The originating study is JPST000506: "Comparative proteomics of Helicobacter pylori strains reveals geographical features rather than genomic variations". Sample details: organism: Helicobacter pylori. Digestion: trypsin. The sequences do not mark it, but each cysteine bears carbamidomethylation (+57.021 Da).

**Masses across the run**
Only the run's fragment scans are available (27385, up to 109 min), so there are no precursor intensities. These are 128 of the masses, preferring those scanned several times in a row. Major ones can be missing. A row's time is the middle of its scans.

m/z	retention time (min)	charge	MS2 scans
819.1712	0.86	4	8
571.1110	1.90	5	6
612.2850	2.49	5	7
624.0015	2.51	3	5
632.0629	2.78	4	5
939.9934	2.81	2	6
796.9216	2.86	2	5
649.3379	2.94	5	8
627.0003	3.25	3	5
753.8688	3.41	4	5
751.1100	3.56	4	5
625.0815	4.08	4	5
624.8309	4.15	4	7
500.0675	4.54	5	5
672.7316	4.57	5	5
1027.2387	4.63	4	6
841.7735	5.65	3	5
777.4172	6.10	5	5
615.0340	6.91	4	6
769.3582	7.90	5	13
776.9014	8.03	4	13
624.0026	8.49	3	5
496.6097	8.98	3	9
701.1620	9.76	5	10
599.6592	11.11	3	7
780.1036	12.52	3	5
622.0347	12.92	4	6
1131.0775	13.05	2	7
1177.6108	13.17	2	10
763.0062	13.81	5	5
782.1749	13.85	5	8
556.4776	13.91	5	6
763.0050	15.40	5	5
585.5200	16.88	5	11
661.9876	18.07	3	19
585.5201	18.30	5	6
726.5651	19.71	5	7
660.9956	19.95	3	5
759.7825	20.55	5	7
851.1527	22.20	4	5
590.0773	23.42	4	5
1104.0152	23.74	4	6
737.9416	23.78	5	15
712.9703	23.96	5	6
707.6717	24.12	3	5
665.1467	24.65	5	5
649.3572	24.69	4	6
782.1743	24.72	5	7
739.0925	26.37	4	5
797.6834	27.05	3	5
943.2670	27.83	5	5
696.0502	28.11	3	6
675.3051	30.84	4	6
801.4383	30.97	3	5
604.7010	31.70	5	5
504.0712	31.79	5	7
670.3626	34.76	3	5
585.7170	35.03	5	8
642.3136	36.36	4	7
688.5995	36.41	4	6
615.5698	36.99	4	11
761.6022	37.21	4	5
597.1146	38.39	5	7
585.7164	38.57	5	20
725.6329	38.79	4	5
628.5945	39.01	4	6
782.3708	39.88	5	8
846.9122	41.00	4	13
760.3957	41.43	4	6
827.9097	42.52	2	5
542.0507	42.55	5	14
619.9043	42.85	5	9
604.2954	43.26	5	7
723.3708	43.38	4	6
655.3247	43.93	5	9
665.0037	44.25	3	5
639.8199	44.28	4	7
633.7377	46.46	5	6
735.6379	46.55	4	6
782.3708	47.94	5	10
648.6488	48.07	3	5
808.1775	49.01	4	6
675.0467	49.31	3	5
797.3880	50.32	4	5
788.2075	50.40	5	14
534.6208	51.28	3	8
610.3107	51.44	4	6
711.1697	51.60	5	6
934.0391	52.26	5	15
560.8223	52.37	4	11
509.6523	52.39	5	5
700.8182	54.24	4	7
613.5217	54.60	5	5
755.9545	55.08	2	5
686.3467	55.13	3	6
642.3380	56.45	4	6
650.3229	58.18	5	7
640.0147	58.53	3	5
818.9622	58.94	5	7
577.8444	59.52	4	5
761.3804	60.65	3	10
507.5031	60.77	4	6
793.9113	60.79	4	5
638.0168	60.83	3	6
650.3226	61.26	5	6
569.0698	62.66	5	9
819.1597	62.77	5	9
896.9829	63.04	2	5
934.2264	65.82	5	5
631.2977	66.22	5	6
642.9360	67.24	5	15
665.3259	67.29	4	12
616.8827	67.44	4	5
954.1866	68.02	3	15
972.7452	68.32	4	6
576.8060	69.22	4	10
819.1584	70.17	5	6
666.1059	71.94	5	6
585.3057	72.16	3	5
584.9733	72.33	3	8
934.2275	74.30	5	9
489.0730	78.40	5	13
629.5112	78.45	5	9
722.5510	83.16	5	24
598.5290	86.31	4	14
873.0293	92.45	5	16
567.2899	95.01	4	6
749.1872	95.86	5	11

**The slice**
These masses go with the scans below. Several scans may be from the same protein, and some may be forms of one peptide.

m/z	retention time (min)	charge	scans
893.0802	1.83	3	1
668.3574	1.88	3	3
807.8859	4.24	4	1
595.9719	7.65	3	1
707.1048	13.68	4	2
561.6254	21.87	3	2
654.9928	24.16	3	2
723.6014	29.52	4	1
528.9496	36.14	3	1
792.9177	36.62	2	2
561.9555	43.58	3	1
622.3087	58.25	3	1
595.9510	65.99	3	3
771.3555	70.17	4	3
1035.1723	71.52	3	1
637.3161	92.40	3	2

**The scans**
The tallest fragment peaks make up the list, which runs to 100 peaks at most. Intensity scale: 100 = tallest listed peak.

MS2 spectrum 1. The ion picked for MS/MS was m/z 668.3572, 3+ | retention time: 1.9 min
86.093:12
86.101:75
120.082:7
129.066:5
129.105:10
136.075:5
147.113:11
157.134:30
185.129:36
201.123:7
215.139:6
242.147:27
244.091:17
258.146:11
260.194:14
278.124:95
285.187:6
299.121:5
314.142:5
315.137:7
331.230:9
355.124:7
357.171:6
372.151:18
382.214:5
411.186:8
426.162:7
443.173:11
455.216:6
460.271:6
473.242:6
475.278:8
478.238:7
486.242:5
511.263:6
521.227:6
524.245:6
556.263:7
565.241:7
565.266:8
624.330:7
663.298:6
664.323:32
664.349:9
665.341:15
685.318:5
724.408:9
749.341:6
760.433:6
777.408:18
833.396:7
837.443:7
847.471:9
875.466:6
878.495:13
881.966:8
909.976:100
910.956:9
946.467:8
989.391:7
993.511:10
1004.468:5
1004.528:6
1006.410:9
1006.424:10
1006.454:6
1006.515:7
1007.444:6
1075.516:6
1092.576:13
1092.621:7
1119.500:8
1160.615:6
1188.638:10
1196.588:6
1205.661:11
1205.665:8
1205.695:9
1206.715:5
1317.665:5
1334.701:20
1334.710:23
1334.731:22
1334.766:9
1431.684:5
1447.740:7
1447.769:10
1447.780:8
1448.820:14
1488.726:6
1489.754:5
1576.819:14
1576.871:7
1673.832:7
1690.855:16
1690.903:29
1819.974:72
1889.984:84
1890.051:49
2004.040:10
Best match: IAGANEIEIVDRVYEALK (prob. 99%)
Matched peaks: 86.09 (imm L/I), 136.08 (imm Y), 147.11 (y1), 157.13 (a2), 185.13 (b2), 242.15 (b3), 260.19 (y2), 314.14 (int. AGAN), 331.23 (y3), 372.15 (int. GANE), 460.27 (y4), 556.26 (b6), 724.41 (y12++), 837.44 (y14-NH3++), 878.50 (y7), 909.98 (y16++), 993.51 (b10-NH3), 1092.62 (y9), 1188.64 (y10-NH3), 1205.70 (y10), 1334.73 (y11), 1447.78 (y12), 1576.87 (y13), 1673.83 (y14-NH3), 1690.90 (y14), 1889.98 (y17)

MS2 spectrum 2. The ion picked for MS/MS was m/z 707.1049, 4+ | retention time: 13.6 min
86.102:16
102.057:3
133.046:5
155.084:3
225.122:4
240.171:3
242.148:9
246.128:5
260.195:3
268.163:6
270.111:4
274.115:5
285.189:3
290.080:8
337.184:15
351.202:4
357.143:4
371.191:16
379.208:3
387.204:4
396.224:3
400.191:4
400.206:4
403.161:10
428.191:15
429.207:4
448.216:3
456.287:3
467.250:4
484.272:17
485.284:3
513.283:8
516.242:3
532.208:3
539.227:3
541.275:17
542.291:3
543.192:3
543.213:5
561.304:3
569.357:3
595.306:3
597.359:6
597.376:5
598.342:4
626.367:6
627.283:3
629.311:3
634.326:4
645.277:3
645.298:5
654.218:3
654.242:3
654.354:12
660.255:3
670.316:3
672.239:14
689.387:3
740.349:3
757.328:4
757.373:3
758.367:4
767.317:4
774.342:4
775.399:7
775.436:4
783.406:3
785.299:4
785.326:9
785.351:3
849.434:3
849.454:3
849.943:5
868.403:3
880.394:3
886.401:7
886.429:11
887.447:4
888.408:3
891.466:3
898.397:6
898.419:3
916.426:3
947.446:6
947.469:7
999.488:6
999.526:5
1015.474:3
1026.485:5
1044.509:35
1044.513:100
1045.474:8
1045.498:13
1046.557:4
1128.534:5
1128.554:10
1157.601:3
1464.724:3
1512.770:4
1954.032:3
Best match: LQEIICEIEPGLCLIPGDSGEEILK (prob. 90%)
Matched peaks: 225.12 (b2-NH3), 242.15 (b2), 260.20 (y2), 268.16 (int. PGL), 371.19 (b3), 379.21 (y7-H2O++), 387.20 (int. IIC), 403.16 (int. ICE), 428.19 (int. PGLC), 467.25 (b4-NH3), 484.27 (b4), 516.24 (int. EIIC), 532.21 (int. CEIE), 541.28 (int. PGLCL), 597.36 (b5), 849.43 (y16++), 849.94 (y16++ isotope), 886.43 (b7), 947.47 (y9), 999.53 (b8), 1044.51 (y10), 1128.55 (b9), 1157.60 (y11)

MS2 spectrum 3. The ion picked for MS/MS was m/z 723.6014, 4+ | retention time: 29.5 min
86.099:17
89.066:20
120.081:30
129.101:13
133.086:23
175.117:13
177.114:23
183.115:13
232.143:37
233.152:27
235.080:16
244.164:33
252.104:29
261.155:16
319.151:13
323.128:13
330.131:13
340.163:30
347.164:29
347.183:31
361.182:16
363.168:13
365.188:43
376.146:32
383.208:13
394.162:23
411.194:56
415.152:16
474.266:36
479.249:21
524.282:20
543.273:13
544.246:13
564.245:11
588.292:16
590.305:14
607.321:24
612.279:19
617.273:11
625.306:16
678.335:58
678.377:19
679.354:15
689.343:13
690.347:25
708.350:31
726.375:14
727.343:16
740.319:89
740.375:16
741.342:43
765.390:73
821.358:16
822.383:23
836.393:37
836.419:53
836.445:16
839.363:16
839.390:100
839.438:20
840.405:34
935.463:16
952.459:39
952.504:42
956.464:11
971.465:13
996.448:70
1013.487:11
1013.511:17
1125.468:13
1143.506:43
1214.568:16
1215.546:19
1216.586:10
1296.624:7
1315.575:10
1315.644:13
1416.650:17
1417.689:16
Best match: HNIPYDVLPGANALTTAFCASGFLEGR (prob. 99%)
Matched peaks: 86.10 (imm L/I), 120.08 (imm F), 175.12 (y1), 232.14 (y2), 235.08 (b2-NH3), 252.10 (b2), 347.18 (b3-H2O), 361.18 (y3), 365.19 (b3), 376.15 (int. PYD), 411.19 (b7-H2O++), 474.27 (y4), 524.28 (int. PGANAL), 625.31 (b5), 689.34 (y26++++), 740.32 (b6), 765.39 (y7), 822.38 (b7-NH3), 836.42 (y8), 839.39 (b7), 839.44 (b16++), 935.46 (b8-NH3), 952.50 (b8), 996.45 (y9), 1143.51 (y10), 1214.57 (y11), 1416.65 (y13)

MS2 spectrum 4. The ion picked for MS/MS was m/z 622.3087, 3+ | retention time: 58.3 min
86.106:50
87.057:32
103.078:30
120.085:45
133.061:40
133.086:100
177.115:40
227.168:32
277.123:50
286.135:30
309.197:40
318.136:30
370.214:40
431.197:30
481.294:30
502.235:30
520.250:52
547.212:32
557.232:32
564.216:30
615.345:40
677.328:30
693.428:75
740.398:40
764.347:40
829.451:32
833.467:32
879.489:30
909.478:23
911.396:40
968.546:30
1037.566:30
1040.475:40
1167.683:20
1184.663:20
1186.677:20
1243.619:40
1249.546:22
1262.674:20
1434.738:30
Best match: EGVYDLSFEPILALNAN (prob. 85%)
Matched peaks: 133.06 (y1), 286.14 (b3), 318.14 (y3), 431.20 (b4-H2O), 615.35 (y6), 764.35 (b7), 1040.48 (b9), 1434.74 (b13)

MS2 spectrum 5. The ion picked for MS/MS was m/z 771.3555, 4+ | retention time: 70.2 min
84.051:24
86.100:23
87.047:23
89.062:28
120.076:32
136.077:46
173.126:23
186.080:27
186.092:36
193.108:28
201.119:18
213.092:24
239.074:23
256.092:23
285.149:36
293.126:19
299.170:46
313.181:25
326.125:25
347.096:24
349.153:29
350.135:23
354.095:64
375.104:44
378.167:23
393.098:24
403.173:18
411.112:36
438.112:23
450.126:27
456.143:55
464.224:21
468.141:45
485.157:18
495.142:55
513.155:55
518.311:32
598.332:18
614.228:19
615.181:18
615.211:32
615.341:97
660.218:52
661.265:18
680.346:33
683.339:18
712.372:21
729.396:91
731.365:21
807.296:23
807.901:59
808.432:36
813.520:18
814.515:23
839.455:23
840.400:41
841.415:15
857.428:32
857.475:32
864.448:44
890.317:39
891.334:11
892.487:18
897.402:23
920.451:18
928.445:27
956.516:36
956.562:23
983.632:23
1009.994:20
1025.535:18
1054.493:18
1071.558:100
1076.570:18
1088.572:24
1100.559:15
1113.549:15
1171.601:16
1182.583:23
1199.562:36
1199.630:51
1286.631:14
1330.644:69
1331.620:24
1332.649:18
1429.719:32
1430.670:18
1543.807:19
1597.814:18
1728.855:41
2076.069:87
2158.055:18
Best match: unidentified

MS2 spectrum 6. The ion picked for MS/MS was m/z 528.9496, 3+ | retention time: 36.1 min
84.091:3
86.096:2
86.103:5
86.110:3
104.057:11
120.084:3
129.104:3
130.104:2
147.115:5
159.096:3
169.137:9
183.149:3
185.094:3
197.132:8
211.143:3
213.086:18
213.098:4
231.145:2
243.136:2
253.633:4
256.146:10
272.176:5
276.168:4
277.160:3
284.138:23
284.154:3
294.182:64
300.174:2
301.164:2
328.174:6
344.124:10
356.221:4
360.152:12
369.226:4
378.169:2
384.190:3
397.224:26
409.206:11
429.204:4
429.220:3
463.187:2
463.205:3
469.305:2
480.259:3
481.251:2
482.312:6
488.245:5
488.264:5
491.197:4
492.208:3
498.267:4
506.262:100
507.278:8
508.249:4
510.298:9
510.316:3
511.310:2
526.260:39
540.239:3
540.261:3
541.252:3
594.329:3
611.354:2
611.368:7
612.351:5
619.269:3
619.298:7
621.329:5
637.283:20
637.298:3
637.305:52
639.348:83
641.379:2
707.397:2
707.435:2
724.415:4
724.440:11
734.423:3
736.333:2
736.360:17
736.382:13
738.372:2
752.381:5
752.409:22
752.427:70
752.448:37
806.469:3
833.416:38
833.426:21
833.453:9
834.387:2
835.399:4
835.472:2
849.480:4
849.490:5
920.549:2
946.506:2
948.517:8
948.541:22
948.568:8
Best match: IPWIELPVMPDFK (prob. 99%)
Matched peaks: 86.10 (imm L/I), 120.08 (imm F), 129.10 (y1-H2O), 147.12 (y1), 183.15 (a2), 185.09 (int. PD-CO), 211.14 (b2), 213.09 (int. PD), 243.14 (int. IE), 253.63 (y4++), 256.15 (int. PW-CO), 276.17 (y2-H2O), 277.16 (y2-NH3), 284.14 (int. PW), 294.18 (y2), 360.15 (int. PDF), 369.23 (a3), 397.22 (b3), 409.21 (y3), 482.31 (a4), 488.25 (y4-H2O), 491.20 (int. MPDF), 506.26 (y4), 510.32 (b4), 611.35 (a5), 619.30 (y5-H2O), 621.33 (b5-H2O), 637.30 (y5), 639.35 (b5), 724.44 (a6), 734.42 (b6-H2O), 736.36 (y6), 736.38 (y12++), 752.43 (b6), 833.43 (y7), 849.49 (b7), 946.51 (y8), 948.57 (b8)

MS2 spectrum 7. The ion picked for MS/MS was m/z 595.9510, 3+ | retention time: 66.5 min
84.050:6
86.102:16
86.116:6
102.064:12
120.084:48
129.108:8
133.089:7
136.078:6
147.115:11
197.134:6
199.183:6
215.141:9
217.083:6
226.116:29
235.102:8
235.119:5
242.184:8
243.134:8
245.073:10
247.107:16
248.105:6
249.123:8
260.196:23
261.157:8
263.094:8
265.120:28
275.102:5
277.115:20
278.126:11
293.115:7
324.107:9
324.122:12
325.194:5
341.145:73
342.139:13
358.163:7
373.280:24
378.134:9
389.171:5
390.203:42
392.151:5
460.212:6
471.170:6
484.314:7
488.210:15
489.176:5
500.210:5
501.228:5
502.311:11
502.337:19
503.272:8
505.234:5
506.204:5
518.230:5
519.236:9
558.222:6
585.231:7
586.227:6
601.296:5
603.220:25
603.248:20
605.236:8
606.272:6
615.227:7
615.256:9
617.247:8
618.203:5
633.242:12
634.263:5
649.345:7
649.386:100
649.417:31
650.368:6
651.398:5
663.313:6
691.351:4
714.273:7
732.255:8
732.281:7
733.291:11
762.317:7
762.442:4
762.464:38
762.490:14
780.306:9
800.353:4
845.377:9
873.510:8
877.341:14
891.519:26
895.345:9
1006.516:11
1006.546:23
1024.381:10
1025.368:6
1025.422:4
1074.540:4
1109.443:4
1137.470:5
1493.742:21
Best match: EYPQDFDELFEILK (prob. 99%)
Matched peaks: 136.08 (imm Y), 147.12 (y1), 242.18 (y2-H2O), 260.20 (y2), 265.12 (a2), 275.10 (b2-H2O), 293.12 (b2), 325.19 (y5++), 341.15 (int. PQD), 358.16 (int. DEL), 373.28 (y3), 390.20 (int. ELF), 484.31 (y4-H2O), 488.21 (int. PQDF), 500.21 (b4-H2O), 518.23 (b4), 633.24 (b5), 649.39 (y5), 732.28 (int. PQDFDE), 762.32 (b6-H2O), 762.46 (y6), 780.31 (b6), 873.51 (y7-H2O), 877.34 (b7-H2O), 891.52 (y7), 895.35 (b7), 1006.55 (y8), 1024.38 (b8), 1137.47 (b9), 1493.74 (y12)

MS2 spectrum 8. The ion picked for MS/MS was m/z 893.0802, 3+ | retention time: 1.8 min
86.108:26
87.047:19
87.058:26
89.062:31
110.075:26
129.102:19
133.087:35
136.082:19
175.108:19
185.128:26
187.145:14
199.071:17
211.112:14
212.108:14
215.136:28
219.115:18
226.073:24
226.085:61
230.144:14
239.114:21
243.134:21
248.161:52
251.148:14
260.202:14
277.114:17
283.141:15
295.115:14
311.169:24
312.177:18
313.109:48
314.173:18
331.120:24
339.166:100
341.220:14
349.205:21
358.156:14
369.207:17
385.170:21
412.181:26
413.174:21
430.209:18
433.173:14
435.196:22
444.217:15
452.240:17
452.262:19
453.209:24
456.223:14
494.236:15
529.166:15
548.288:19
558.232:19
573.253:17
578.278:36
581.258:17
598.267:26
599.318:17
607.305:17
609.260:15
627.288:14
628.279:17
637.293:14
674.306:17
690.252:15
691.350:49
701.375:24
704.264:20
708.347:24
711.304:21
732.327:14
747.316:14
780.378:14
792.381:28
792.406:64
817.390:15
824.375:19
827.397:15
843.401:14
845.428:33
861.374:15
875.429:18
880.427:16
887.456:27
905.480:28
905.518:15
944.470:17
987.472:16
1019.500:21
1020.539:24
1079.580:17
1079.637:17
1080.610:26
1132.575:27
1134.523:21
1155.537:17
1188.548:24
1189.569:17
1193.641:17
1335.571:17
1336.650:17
Best match: ENSVQSSFESADTYLNITLNDTTK (prob. 90%)
Matched peaks: 129.10 (y1-H2O), 175.11 (y3++), 226.09 (b2-H2O), 248.16 (y2), 313.11 (b3-H2O), 331.12 (b3), 349.21 (y3), 412.18 (b4-H2O), 413.17 (b4-NH3), 578.28 (y5), 691.35 (y6), 732.33 (b7), 792.41 (y7), 861.37 (b8-H2O), 905.48 (y8)

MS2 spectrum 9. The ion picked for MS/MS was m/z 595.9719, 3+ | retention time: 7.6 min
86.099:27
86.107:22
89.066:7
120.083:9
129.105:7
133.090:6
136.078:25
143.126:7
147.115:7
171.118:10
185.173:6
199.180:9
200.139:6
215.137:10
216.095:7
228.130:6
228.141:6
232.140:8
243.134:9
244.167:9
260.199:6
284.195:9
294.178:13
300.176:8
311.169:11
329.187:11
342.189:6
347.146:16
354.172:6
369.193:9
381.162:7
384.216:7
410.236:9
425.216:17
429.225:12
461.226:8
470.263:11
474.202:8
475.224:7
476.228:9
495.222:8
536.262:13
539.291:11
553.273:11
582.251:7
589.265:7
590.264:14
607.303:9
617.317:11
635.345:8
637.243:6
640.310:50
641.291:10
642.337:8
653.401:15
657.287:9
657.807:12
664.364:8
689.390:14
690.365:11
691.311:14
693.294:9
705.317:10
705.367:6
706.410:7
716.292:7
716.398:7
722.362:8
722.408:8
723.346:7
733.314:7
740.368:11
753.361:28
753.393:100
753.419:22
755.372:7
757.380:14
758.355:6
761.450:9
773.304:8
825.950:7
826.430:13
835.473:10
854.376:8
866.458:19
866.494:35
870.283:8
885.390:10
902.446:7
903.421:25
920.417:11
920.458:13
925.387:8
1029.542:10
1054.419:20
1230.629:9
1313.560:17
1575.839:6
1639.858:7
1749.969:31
Best match: GILNGTSNYILSQMFK (prob. 99%)
Matched peaks: 86.10 (imm L/I), 120.08 (imm F), 136.08 (imm Y), 147.12 (y1), 284.20 (b3), 294.18 (y2), 425.22 (y3), 536.26 (y4-NH3), 539.29 (b6-NH3), 553.27 (y4), 607.30 (y10-NH3++), 640.31 (y5), 740.37 (b8-NH3), 753.39 (y6), 757.38 (b8), 866.49 (y7), 902.45 (b9-H2O), 903.42 (b9-NH3), 920.46 (b9), 1029.54 (y8), 1230.63 (y10)

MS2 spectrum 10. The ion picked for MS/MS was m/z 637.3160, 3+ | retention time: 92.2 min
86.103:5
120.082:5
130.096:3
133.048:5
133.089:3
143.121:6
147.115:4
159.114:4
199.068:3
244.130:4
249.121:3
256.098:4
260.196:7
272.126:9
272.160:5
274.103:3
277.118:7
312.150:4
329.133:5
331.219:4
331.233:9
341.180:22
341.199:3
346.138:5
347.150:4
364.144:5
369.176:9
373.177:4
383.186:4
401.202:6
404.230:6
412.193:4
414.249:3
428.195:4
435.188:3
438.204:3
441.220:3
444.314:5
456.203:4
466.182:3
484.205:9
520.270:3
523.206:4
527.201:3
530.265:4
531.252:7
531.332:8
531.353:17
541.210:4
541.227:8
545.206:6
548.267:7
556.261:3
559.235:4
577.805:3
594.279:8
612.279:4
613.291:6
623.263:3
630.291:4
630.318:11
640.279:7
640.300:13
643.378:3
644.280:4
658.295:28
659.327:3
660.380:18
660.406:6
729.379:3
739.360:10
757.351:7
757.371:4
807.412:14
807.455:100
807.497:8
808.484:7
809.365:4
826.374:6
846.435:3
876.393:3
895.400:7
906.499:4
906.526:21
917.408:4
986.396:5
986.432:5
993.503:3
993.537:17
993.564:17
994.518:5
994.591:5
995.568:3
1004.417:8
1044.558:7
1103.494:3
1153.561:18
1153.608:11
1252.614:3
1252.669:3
Best match: ESGIDGVVCSVFESLAIK (prob. 99%)
Matched peaks: 120.08 (imm F), 147.12 (y1), 199.07 (b2-H2O), 249.12 (int. FE-CO), 260.20 (y2), 272.16 (int. SLA), 274.10 (b3), 277.12 (int. FE), 331.23 (y3), 369.18 (b4-H2O), 401.20 (int. ESLA), 404.23 (y7++), 444.31 (y4), 484.21 (b5-H2O), 531.35 (y5), 541.23 (b6-H2O), 559.24 (b6), 640.30 (b7-H2O), 643.38 (y6-NH3), 658.30 (b7), 660.38 (y6), 729.38 (a8), 739.36 (b8-H2O), 757.37 (b8), 807.46 (y7), 906.53 (y8), 917.41 (b9), 986.43 (b10-H2O), 993.56 (y9), 1004.42 (b10), 1103.49 (b11), 1153.61 (y10), 1252.67 (y11)

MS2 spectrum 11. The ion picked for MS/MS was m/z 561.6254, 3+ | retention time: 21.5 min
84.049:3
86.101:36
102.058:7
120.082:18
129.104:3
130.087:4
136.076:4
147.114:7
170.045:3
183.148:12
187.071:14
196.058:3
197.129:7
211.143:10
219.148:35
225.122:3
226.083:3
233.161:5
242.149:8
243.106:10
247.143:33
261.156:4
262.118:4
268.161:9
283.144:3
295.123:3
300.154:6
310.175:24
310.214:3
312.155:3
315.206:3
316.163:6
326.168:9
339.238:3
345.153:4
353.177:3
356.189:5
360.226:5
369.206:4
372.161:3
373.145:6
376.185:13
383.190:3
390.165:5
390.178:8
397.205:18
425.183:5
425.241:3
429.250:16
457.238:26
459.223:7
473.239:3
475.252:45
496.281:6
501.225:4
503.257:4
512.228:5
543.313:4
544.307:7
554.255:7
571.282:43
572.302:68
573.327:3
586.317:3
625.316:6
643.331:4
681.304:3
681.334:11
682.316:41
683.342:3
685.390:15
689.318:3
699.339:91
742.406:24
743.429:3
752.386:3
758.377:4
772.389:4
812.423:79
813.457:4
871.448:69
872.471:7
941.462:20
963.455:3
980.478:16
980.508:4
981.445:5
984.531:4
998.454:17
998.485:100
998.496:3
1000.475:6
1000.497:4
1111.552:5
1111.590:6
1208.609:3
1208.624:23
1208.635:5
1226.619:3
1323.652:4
Best match: VFLDPLGEIQNFYK (prob. 99%)
Matched peaks: 120.08 (imm F), 130.09 (y1-NH3), 136.08 (imm Y), 147.11 (y1), 183.15 (int. PL-CO), 187.07 (int. GE), 211.14 (int. PL), 219.15 (a2), 233.16 (int. FL-CO), 242.15 (int. IQ), 243.11 (int. QN), 247.14 (b2), 261.16 (int. FL), 262.12 (int. NF), 268.16 (int. PLG), 300.15 (int. LGE), 310.18 (y2), 326.17 (int. LDP), 356.19 (int. IQN), 360.23 (b3), 376.19 (int. FLD), 383.19 (int. DPLG), 397.21 (int. PLGE), 457.24 (y3), 473.24 (int. FLDP), 475.25 (b4), 503.26 (int. IQNF), 544.31 (a5), 554.26 (y4-NH3), 571.28 (y4), 572.30 (b5), 682.32 (y5-NH3), 685.39 (b6), 699.34 (y5), 742.41 (b7), 812.42 (y6), 871.45 (b8), 941.46 (y7), 980.48 (y8-H2O), 981.45 (y8-NH3), 984.53 (b9), 998.50 (y8), 1111.59 (y9), 1208.64 (y10), 1226.62 (b11), 1323.65 (y11)

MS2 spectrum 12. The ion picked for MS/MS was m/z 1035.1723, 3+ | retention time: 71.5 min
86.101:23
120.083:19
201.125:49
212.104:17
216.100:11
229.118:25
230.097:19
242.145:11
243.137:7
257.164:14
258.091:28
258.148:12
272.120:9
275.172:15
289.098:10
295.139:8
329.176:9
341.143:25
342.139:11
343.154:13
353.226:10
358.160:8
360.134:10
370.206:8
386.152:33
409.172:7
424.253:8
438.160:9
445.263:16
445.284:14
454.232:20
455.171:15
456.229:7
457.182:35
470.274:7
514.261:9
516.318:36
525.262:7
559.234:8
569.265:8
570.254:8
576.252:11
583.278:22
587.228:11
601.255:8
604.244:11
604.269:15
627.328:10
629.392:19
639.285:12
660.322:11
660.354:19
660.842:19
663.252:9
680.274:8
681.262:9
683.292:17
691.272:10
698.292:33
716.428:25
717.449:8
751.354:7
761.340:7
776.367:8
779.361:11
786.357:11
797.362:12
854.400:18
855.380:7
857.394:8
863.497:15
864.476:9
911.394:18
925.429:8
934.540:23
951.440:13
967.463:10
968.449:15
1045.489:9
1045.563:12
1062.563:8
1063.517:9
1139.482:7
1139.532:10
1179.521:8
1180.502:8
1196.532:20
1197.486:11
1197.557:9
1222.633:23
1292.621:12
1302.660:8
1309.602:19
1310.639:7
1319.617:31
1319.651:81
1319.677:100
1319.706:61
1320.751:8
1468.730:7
Best match: DLNPNELEDVGLISAGFPCQAFSIAGLQK (prob. 99%)
Matched peaks: 120.08 (imm F), 201.13 (a2), 216.10 (int. SAG), 229.12 (b2), 258.15 (y2-NH3), 275.17 (y2), 341.14 (int. PNE), 358.16 (int. LED), 360.13 (int. CQA), 370.21 (int. AGLQ), 386.15 (int. PCQ), 445.28 (y4), 454.23 (int. PNEL), 516.32 (y5), 629.39 (y6), 660.35 (y12++), 683.29 (b6), 716.43 (y7), 779.36 (b7-NH3), 863.50 (y8), 925.43 (b8), 934.54 (y9), 1045.56 (y10-NH3), 1139.53 (b10), 1179.52 (b11-NH3), 1196.53 (b11), 1222.63 (y11), 1292.62 (b12-NH3), 1302.66 (y12-NH3), 1309.60 (b12), 1319.68 (y12)

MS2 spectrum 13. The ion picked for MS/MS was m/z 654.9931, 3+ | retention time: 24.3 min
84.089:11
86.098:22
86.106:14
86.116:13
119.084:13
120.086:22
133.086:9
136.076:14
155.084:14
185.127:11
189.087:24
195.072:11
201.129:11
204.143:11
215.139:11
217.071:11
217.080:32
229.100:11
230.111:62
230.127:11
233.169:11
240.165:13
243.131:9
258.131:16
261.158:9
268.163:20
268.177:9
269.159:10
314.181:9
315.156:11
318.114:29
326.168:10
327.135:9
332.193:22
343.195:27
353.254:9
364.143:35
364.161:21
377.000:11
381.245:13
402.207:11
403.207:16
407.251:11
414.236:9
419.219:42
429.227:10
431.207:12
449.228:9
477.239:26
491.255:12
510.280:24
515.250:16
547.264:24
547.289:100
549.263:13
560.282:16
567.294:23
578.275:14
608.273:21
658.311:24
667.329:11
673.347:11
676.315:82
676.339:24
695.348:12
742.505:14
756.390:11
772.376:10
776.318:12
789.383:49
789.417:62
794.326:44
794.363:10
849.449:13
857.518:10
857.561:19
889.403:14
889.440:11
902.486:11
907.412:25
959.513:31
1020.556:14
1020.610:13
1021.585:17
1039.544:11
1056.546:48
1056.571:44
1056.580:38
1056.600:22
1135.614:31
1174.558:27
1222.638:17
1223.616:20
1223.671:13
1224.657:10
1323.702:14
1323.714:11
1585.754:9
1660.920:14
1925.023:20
Best match: SEFLMADIPGIIEGASQGK (prob. 99%)
Matched peaks: 86.10 (imm L/I), 189.09 (a2), 217.08 (b2), 268.16 (int. IPG), 314.18 (y3-H2O), 326.17 (int. DIP), 332.19 (y3), 364.14 (b3), 381.25 (int. IPGI), 419.22 (y4), 477.24 (b4), 547.29 (y6), 608.27 (b5), 658.31 (y7-H2O), 676.32 (y7), 772.38 (y8-NH3), 776.32 (b7-H2O), 789.42 (y8), 794.33 (b7), 889.40 (b8-H2O), 902.49 (y9), 907.41 (b8), 959.51 (y10), 1039.54 (y11-NH3), 1056.57 (y11), 1174.56 (b11)

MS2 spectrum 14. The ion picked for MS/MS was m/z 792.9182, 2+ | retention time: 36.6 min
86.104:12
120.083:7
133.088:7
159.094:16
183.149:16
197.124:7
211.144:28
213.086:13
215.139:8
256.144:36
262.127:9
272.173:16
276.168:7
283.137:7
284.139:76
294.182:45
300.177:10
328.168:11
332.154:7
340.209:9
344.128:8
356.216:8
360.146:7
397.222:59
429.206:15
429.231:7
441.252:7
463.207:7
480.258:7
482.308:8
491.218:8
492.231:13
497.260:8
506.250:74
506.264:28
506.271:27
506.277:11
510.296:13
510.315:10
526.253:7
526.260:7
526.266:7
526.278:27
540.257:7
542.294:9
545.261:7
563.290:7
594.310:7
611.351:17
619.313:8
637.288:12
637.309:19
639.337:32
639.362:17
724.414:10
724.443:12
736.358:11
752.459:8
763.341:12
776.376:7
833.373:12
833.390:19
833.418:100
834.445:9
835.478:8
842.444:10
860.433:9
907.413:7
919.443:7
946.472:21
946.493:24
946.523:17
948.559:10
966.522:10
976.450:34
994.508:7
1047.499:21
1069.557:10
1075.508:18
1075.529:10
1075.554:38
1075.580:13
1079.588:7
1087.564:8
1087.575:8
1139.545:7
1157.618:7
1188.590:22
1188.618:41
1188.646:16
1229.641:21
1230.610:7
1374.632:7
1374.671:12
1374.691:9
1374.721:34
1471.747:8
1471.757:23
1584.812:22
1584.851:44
Same neutral mass as scan 6, at another charge and at about the same time. The peaks in common include scan 6's b5, b8, y2, y4, y5, y6, y7 and y8.
Best match: IPWIELPVMPDFK (prob. 99%)
Matched peaks: 120.08 (imm F), 159.09 (imm W), 183.15 (a2), 211.14 (b2), 294.18 (y2), 328.17 (int. PVM), 344.13 (int. MPD), 356.22 (int. IEL), 397.22 (b3), 441.25 (int. LPVM), 506.26 (y4), 510.32 (b4), 526.27 (int. PWIE), 637.31 (y5), 639.36 (b5), 736.36 (y6), 833.42 (y7), 946.49 (y8), 948.56 (b8), 1075.55 (y9), 1079.59 (b9), 1188.65 (y10), 1374.72 (y11), 1471.76 (y12), 1584.85 (precursor)

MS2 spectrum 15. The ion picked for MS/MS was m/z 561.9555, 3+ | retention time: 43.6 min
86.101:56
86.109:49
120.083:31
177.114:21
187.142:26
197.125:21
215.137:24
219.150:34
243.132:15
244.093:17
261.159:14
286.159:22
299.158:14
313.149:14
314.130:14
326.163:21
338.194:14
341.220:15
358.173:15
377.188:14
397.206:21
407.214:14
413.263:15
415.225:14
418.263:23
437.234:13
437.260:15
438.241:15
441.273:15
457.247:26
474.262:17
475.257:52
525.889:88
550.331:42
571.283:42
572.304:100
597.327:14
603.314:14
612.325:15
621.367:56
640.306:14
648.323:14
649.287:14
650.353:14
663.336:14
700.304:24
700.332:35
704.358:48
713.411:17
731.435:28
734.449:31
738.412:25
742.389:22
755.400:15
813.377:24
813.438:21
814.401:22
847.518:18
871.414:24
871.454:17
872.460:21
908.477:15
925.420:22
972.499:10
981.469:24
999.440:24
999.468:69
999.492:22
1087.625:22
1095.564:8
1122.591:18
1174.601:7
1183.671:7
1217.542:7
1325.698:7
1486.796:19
Against scan 11, this peptide measures about 0.99 Da heavier. Shared peaks include that scan's b4, b5, b8, y3 and y4. Shifted by that mass: scan 11's y5 to 700.33, y8 to 999.47.
Best match: VFLDPLGEIQ(+0.98)NFYK (prob. 85%); alternatively VFLDPLGEIQN(+0.98)FYK (prob. 10%)
Matched peaks (best match): 120.08 (imm F), 219.15 (a2), 397.21 (int. PLGE), 407.21 (y6++), 457.25 (y3), 475.26 (b4), 571.28 (y4), 572.30 (b5), 700.33 (y5), 871.45 (b8), 925.42 (y7-NH3), 981.47 (y8-H2O), 999.47 (y8), 1095.56 (b10-H2O)

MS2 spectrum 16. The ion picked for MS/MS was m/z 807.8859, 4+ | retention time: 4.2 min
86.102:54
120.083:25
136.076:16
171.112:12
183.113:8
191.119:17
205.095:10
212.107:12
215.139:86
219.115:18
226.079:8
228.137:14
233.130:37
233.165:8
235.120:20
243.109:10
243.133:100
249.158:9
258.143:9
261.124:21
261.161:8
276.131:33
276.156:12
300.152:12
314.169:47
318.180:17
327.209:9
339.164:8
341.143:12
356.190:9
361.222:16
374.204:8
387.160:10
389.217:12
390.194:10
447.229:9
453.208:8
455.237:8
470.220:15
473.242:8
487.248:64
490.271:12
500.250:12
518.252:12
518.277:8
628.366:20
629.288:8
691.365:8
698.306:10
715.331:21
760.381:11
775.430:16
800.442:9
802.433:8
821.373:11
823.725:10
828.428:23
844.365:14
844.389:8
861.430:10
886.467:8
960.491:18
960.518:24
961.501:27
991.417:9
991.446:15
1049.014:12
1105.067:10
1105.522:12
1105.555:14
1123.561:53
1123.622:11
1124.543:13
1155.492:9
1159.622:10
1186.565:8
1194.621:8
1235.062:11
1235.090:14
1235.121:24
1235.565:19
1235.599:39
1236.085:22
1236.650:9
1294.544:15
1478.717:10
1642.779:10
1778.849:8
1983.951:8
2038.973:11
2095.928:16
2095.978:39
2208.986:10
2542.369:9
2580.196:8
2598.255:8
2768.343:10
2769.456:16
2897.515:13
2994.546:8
Best match: LEAFGLEPYLGFLHPHLTSDFENNPNEK (prob. 99%)
Matched peaks: 120.08 (imm F), 136.08 (imm Y), 215.14 (a2), 235.12 (y4-H2O++), 243.13 (b2), 258.14 (y2-H2O), 276.13 (int. AFG), 276.16 (y2), 300.15 (int. GLE), 314.17 (b3), 318.18 (int. FGL), 341.14 (int. PNE), 374.20 (int. PYL), 389.22 (int. AFGL), 390.19 (y3), 455.24 (int. GFLH), 470.22 (y4-NH3), 487.25 (y4), 500.25 (b5-H2O), 518.25 (b5), 698.31 (y6-NH3), 715.33 (y6), 760.38 (b7), 821.37 (y14++), 823.73 (y21+++), 844.39 (y7), 991.45 (y8), 1186.57 (y20++), 1235.09 (y21++), 1235.60 (y21++ isotope), 1294.54 (y11), 2038.97 (y17), 2095.98 (y18), 2580.20 (y22-H2O), 2598.26 (y22), 2768.34 (y24)

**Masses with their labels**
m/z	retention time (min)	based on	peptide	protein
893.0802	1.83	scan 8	ENSVQSSFESADTYLNITLNDTTK	a variant or close relative of ccsA
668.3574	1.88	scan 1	IAGANEIEIVDRVYEALK	hefC
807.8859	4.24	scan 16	LEAFGLEPYLGFLHPHLTSDFENNPNEK	a variant or close relative of obg
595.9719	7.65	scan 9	GILNGTSNYILSQMFK	hom
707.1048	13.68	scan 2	LQEIICEIEPGLCLIPGDSGEEILK	MinD/ParA family protein (A0AB37V046)
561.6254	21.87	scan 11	VFLDPLGEIQNFYK	adk
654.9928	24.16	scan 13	SEFLMADIPGIIEGASQGK	a variant or close relative of obg
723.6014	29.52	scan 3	HNIPYDVLPGANALTTAFCASGFLEGR	rsmI
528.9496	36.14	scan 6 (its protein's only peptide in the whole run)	IPWIELPVMPDFK	lepB (rests on one peptide)
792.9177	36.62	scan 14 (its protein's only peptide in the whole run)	IPWIELPVMPDFK	lepB (rests on one peptide)
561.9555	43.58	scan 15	VFLDPLGEIQ(+0.98)NFYK (site uncertain)	adk
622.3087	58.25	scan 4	EGVYDLSFEPILALNAN	HP_1037
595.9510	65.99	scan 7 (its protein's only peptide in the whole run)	EYPQDFDELFEILK	Uncharacterized protein (A0A238GV27) (rests on one peptide)
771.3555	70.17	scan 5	not assigned	-
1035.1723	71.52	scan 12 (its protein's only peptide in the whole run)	DLNPNELEDVGLISAGFPCQAFSIAGLQK	DNA (cytosine-5-)-methyltransferase (A0A438XPC5) (rests on one peptide)
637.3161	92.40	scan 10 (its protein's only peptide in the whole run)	ESGIDGVVCSVFESLAIK	pyrF (rests on one peptide)

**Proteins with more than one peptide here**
- Scans 13 and 16: 2 peptides of GTPase Obg (obg, Q9ZMD3) or of its close relatives.